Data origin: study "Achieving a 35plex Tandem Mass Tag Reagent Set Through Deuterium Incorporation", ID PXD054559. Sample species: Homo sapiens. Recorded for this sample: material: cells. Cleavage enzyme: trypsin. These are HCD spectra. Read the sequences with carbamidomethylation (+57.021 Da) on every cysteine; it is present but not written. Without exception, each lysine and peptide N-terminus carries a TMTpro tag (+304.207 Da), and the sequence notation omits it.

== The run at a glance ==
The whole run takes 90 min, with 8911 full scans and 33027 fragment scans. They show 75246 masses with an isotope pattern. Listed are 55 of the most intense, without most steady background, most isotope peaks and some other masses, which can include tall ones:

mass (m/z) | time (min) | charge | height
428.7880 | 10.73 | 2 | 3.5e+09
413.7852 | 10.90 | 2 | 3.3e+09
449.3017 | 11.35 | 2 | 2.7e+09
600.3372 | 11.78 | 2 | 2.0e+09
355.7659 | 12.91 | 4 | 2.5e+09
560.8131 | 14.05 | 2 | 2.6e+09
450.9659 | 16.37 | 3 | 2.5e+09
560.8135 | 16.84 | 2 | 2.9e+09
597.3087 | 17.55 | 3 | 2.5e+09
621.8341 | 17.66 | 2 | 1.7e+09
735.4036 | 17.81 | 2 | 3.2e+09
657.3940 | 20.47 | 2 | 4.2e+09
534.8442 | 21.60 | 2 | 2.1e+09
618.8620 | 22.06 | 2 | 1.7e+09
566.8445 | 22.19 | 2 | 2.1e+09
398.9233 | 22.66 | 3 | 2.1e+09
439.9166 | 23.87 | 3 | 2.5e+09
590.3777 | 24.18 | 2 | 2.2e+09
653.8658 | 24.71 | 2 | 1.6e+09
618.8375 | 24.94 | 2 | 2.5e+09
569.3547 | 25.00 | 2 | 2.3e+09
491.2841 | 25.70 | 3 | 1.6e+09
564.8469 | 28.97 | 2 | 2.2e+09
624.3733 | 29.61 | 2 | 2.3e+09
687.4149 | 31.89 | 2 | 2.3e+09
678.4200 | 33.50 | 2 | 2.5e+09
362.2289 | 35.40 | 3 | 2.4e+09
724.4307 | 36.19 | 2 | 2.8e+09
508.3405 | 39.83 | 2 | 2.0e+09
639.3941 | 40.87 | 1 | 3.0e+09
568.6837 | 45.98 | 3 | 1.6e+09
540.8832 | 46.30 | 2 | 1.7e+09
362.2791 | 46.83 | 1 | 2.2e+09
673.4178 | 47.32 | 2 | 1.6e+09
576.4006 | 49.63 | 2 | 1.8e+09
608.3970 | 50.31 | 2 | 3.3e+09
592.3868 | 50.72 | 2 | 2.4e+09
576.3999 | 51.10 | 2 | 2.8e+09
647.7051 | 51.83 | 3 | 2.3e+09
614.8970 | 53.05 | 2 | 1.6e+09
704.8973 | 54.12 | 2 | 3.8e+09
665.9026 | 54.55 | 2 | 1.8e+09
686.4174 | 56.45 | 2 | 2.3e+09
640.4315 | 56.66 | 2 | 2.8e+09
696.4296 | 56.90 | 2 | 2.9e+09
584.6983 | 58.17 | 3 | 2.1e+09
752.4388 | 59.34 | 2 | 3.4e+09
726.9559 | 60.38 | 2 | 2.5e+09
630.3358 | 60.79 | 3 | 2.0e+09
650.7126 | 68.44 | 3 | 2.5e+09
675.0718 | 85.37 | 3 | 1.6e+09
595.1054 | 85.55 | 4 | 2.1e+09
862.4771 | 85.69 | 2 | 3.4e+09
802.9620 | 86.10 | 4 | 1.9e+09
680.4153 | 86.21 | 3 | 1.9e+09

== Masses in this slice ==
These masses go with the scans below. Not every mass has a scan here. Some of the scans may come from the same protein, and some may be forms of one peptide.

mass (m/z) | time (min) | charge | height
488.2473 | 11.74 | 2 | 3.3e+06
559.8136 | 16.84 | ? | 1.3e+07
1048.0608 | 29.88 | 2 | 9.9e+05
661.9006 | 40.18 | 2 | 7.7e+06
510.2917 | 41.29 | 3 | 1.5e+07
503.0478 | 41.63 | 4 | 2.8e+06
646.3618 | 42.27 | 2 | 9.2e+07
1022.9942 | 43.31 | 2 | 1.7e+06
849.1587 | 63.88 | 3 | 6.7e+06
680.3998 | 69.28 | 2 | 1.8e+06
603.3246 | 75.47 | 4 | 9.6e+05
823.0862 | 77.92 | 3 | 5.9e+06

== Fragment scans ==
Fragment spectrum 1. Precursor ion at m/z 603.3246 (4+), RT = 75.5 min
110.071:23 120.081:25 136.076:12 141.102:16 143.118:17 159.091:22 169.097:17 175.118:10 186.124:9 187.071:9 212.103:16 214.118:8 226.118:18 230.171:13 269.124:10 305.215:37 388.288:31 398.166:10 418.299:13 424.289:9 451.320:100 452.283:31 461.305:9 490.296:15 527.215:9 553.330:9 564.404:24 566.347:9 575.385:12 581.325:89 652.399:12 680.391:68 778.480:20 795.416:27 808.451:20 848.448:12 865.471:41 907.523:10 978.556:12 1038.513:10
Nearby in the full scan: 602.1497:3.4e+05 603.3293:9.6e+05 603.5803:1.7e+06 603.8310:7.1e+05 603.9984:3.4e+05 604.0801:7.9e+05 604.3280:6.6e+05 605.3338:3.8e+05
What it could be:
1. FEVQGLQPNGEEMT[-18.0106]LK, 0.85
Explained peaks: 120.08 (Imm-F), 187.07 (internal GE), 212.10 (internal PN), 226.12 (internal QP), 269.12 (internal PNG), 305.22 (tag ion), 398.17 (internal PNGE), 424.29 (a1), 451.32 (y1), 452.28 (b1), 553.33 (a2), 564.40 (y2), 581.33 (b2), 652.40 (a3), 680.39 (b3), 778.48 (y4), 808.45 (b4), 848.45 (b5-NH3), 865.47 (b5), 907.52 (y5), 978.56 (b6)

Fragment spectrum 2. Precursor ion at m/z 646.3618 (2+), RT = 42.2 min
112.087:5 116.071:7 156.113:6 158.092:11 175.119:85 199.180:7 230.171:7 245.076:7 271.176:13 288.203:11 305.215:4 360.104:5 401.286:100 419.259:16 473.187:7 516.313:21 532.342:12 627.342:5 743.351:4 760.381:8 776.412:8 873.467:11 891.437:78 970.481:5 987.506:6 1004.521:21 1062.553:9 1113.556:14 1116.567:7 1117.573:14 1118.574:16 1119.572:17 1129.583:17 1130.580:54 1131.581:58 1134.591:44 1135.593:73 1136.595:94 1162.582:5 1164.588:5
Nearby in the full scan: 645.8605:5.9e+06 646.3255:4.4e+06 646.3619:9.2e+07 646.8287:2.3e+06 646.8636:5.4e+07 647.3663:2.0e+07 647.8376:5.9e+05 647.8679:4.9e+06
What it could be:
1. NLDEDLIR, 0.98
Explained peaks: 112.09 (Imm-R-NH3), 158.09 (y1-NH3), 175.12 (y1), 245.08 (internal DE), 271.18 (y2-NH3), 288.20 (y2), 305.22 (tag ion), 360.10 (internal DED), 401.29 (y3), 419.26 (b1), 473.19 (internal LDED), 516.31 (y4), 532.34 (b2), 627.34 (y5-H2O), 743.35 (y6-NH3), 760.38 (y6), 776.41 (b4), 873.47 (y7), 891.44 (b5), 1004.52 (b6)

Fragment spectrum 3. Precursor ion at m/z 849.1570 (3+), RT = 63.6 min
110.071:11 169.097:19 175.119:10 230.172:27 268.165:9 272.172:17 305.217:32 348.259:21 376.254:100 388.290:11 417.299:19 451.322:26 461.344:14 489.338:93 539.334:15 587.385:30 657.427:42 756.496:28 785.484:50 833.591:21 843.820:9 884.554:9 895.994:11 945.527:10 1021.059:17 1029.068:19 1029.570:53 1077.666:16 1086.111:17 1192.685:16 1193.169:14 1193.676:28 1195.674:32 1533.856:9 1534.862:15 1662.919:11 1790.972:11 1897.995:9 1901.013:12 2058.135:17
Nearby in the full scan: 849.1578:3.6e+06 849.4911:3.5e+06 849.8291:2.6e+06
What it could be:
1. ALPAVQQNNLDEDLIRK, 0.99
Explained peaks: 169.10 (internal PA), 268.17 (internal PAV), 305.22 (tag ion), 348.26 (a1), 376.25 (b1), 417.30 (y4^2), 451.32 (y1), 461.34 (a2), 489.34 (b2), 539.33 (y6^2), 657.43 (b4), 756.50 (b5), 833.59 (y4), 884.55 (b6), 1029.07 (y15^2), 1077.67 (y6), 1192.69 (y7), 1533.86 (y10), 1534.86 (y10+i)

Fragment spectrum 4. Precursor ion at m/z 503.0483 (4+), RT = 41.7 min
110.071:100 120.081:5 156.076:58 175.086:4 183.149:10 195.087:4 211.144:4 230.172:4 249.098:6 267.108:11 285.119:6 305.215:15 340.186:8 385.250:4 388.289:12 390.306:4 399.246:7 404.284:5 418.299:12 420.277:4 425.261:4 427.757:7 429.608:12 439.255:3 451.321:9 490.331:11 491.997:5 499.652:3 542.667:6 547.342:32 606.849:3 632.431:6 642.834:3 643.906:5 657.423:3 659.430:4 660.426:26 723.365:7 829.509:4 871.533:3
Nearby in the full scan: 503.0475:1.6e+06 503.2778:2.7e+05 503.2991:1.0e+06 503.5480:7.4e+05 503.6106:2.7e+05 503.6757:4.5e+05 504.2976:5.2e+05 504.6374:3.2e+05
What it could be:
1. IELHGKPIEVEH, 0.99
Explained peaks: 110.07 (Imm-H), 156.08 (y1), 183.15 (internal PI-CO), 195.09 (internal HG), 211.14 (internal PI), 267.11 (y2-H2O), 285.12 (y2), 305.22 (tag ion), 340.19 (internal PIE), 390.31 (a1), 399.25 (b4^2), 418.30 (b1), 427.76 (b5^2), 429.61 (b6^3), 439.26 (internal PIEV), 490.33 (internal GK), 499.65 (b8^3), 542.67 (b9^3), 547.34 (b2), 606.85 (y8^2), 632.43 (a3), 643.91 (b6^2), 660.43 (b3), 723.37 (y6)

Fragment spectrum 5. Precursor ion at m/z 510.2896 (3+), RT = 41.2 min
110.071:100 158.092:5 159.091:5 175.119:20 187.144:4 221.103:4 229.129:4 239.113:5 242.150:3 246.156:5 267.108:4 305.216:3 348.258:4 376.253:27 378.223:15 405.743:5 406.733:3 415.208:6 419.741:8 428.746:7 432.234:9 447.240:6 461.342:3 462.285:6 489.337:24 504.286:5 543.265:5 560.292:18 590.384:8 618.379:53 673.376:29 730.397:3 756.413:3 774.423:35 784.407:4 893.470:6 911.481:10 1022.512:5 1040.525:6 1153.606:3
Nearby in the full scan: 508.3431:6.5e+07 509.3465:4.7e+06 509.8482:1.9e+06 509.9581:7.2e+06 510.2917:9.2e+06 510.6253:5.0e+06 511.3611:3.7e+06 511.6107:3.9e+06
What it could be:
1. AIEHTLQWAR, 0.65
2. AIEHTIQWAR, 0.30
The sequence fits with Ile and with Leu.
Explained peaks (first sequence): 110.07 (Imm-H), 158.09 (y1-NH3), 159.09 (Imm-W), 175.12 (y1), 221.10 (internal HT-H2O), 229.13 (y2-NH3), 239.11 (internal HT), 242.15 (internal LQ), 246.16 (y2), 267.11 (internal EH), 305.22 (tag ion), 348.26 (a1), 376.25 (b1), 378.22 (b4^2), 415.21 (y3-NH3), 419.74 (b5-H2O^2), 428.75 (b5^2), 432.23 (y3), 447.24 (y7-H2O^2), 461.34 (a2), 489.34 (b2), 504.29 (parent-H2O^3), 543.27 (y4-NH3), 560.29 (y4), 590.38 (a3), 618.38 (b3), 673.38 (y5), 756.41 (y6-H2O), 774.42 (y6), 893.47 (y7-H2O), 911.48 (y7), 1022.51 (y8-H2O), 1040.53 (y8), 1153.61 (y9)

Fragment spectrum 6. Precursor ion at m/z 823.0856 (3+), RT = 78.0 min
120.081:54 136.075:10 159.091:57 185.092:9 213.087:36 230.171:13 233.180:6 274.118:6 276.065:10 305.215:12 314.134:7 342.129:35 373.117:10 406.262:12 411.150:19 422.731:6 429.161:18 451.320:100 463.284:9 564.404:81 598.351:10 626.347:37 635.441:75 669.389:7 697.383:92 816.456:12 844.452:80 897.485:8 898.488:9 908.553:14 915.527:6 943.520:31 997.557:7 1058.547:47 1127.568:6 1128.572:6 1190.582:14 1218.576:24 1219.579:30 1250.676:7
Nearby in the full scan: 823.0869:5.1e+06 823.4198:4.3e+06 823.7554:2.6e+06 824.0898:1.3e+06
What it could be:
1. TGYAFVDCPDESWALK, 0.99
Explained peaks: 120.08 (Imm-F), 136.08 (Imm-Y), 159.09 (Imm-W), 185.09 (internal PD-CO), 213.09 (internal PD), 274.12 (internal SW), 276.07 (internal DC), 305.22 (tag ion), 342.13 (internal PDE), 373.12 (internal DCP), 406.26 (b1), 429.16 (internal PDES), 451.32 (y1), 463.28 (b2), 564.40 (y2), 598.35 (a3), 626.35 (b3), 635.44 (y3), 669.39 (a4), 697.38 (b4), 816.46 (a5), 844.45 (b5), 908.55 (y5), 915.53 (a6), 943.52 (b6), 1058.55 (b7), 1190.58 (a8), 1218.58 (b8), 1219.58 (b8+i)

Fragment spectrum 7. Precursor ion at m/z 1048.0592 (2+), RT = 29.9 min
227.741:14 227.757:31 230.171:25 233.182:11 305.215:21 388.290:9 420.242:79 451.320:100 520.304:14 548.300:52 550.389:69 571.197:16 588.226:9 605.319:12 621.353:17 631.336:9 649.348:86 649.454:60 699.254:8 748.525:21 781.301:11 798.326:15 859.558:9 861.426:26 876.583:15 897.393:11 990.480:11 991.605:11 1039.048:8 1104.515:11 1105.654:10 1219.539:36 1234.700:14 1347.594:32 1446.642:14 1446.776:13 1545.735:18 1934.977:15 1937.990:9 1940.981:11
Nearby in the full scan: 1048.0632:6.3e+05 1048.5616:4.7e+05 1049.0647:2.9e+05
What it could be:
1. DQTPDENDQVVVK, 0.99
Explained peaks: 305.22 (tag ion), 420.24 (b1), 451.32 (y1), 520.30 (a2), 548.30 (b2), 550.39 (y2), 571.20 (internal PDEND), 621.35 (a3), 631.34 (b3-H2O), 649.35 (b3), 649.45 (y3), 699.25 (internal PDENDQ), 748.53 (y4), 859.56 (y5-NH3), 861.43 (b5), 876.58 (y5), 991.61 (y6), 1039.05 (parent-H2O^2), 1104.52 (b7), 1105.65 (y7), 1219.54 (b8), 1234.70 (y8), 1347.59 (b9), 1446.78 (y10), 1545.74 (b11)

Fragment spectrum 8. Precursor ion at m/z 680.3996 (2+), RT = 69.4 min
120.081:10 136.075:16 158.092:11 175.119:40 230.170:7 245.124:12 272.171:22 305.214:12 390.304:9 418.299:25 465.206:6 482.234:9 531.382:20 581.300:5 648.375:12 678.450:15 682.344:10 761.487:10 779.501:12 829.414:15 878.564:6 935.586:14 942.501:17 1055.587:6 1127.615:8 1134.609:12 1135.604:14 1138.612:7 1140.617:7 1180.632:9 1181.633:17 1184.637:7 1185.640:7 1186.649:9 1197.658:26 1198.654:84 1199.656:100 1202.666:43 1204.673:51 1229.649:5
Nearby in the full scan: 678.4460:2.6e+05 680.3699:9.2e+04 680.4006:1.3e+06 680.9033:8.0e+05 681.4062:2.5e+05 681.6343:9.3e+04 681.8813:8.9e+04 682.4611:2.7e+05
What it could be:
1. LIFTVGYSR, 0.99
Explained peaks: 120.08 (Imm-F), 136.08 (Imm-Y), 158.09 (y1-NH3), 175.12 (y1), 245.12 (y2-NH3), 305.21 (tag ion), 390.30 (a1), 418.30 (b1), 465.21 (y4-NH3), 482.23 (y4), 531.38 (b2), 581.30 (y5), 678.45 (b3), 682.34 (y6), 761.49 (b4-H2O), 779.50 (b4), 829.41 (y7), 878.56 (b5), 935.59 (b6), 942.50 (y8)

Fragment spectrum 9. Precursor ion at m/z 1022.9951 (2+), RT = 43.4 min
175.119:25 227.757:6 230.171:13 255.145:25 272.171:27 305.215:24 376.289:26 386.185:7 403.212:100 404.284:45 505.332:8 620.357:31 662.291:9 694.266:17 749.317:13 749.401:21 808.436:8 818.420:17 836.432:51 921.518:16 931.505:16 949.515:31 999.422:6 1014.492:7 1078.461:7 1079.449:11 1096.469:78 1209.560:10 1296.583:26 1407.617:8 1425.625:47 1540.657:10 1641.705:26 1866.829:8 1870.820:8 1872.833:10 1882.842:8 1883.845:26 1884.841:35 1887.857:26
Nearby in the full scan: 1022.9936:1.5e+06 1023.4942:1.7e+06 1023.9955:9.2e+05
What it could be:
1. VTDESIPSYSGSDMPR, 0.99
Explained peaks: 175.12 (y1), 255.15 (y2-NH3), 272.17 (y2), 305.22 (tag ion), 376.29 (a1), 386.19 (y3-NH3), 403.21 (y3), 404.28 (b1), 505.33 (b2), 620.36 (b3), 662.29 (y6), 749.32 (y7), 749.40 (b4), 808.44 (a5), 818.42 (b5-H2O), 836.43 (b5), 921.52 (a6), 931.51 (b6-H2O), 949.52 (b6), 999.42 (y9), 1014.49 (parent-NH3^2), 1078.46 (y10-H2O), 1079.45 (y10-NH3), 1096.47 (y10), 1209.56 (y11), 1296.58 (y12), 1407.62 (y13-H2O), 1425.63 (y13), 1540.66 (y14), 1641.71 (y15)

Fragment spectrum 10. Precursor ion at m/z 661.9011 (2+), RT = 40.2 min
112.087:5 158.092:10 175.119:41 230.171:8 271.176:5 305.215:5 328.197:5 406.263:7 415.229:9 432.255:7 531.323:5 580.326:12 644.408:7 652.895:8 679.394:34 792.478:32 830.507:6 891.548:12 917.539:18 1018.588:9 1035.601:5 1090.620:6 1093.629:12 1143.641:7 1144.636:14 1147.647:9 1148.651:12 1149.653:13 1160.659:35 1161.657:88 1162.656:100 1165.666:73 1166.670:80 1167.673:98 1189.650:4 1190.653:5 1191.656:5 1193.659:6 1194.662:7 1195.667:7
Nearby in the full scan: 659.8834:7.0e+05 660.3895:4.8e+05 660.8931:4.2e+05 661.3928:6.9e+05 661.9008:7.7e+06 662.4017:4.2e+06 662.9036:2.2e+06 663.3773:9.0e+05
What it could be:
1. TSSVLVSGLR, 0.99
Explained peaks: 112.09 (Imm-R-NH3), 158.09 (y1-NH3), 175.12 (y1), 271.18 (y2-NH3), 305.22 (tag ion), 328.20 (y3-NH3), 406.26 (b1), 415.23 (y4-NH3), 432.26 (y4), 531.32 (y5), 580.33 (b3), 644.41 (y6), 652.90 (parent-H2O^2), 679.39 (b4), 792.48 (b5), 830.51 (y8), 891.55 (b6), 917.54 (y9), 1035.60 (b8)

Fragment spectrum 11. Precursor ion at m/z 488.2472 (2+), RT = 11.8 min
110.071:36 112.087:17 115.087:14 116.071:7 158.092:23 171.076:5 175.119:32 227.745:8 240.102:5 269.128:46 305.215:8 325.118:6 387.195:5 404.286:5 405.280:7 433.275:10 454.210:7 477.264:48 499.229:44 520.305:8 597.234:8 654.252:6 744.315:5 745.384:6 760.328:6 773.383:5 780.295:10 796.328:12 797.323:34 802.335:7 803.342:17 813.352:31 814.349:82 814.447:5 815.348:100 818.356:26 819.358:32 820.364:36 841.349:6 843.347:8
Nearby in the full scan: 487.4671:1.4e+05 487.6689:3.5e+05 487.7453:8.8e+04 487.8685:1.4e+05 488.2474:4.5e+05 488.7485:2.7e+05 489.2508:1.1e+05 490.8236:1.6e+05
What it could be: not identified

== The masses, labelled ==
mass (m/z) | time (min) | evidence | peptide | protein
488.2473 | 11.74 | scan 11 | unknown | -
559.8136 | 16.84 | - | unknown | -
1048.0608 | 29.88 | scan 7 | DQTPDENDQVVVK | IGF2BP3
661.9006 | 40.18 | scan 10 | TSSVLVSGLR | UBA1
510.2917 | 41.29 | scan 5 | AIEHTLQWAR (I or L uncertain) | UBA1 (or a close relative)
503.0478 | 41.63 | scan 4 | IELHGKPIEVEH | IGF2BP3
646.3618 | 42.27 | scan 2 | NLDEDLIR | UBA1 (or a close relative)
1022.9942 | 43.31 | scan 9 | VTDESIPSYSGSDMPR | AKAP9
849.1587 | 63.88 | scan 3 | ALPAVQQNNLDEDLIRK | UBA1
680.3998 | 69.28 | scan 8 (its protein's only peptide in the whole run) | LIFTVGYSR | DTX3L (rests on one peptide)
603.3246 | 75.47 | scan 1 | FEVQGLQPNGEEMT[-18.0106]LK | UBA1
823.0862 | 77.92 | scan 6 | TGYAFVDCPDESWALK | IGF2BP3

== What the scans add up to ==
- Scans 1, 2, 3, 5 and 10: 5 peptides of Ubiquitin-like modifier-activating enzyme 1 (UBA1, P22314). These scans cover residues 72-81, 369-385, 640-649 and 958-973 of its 1058 residues. 2 of the peptides could also come from a close relative.
- Scans 4, 6 and 7: 3 peptides of Insulin-like growth factor 2 mRNA-binding protein 3 (IGF2BP3, O00425). These scans cover residues 37-52, 61-72 and 526-538 of its 579 residues.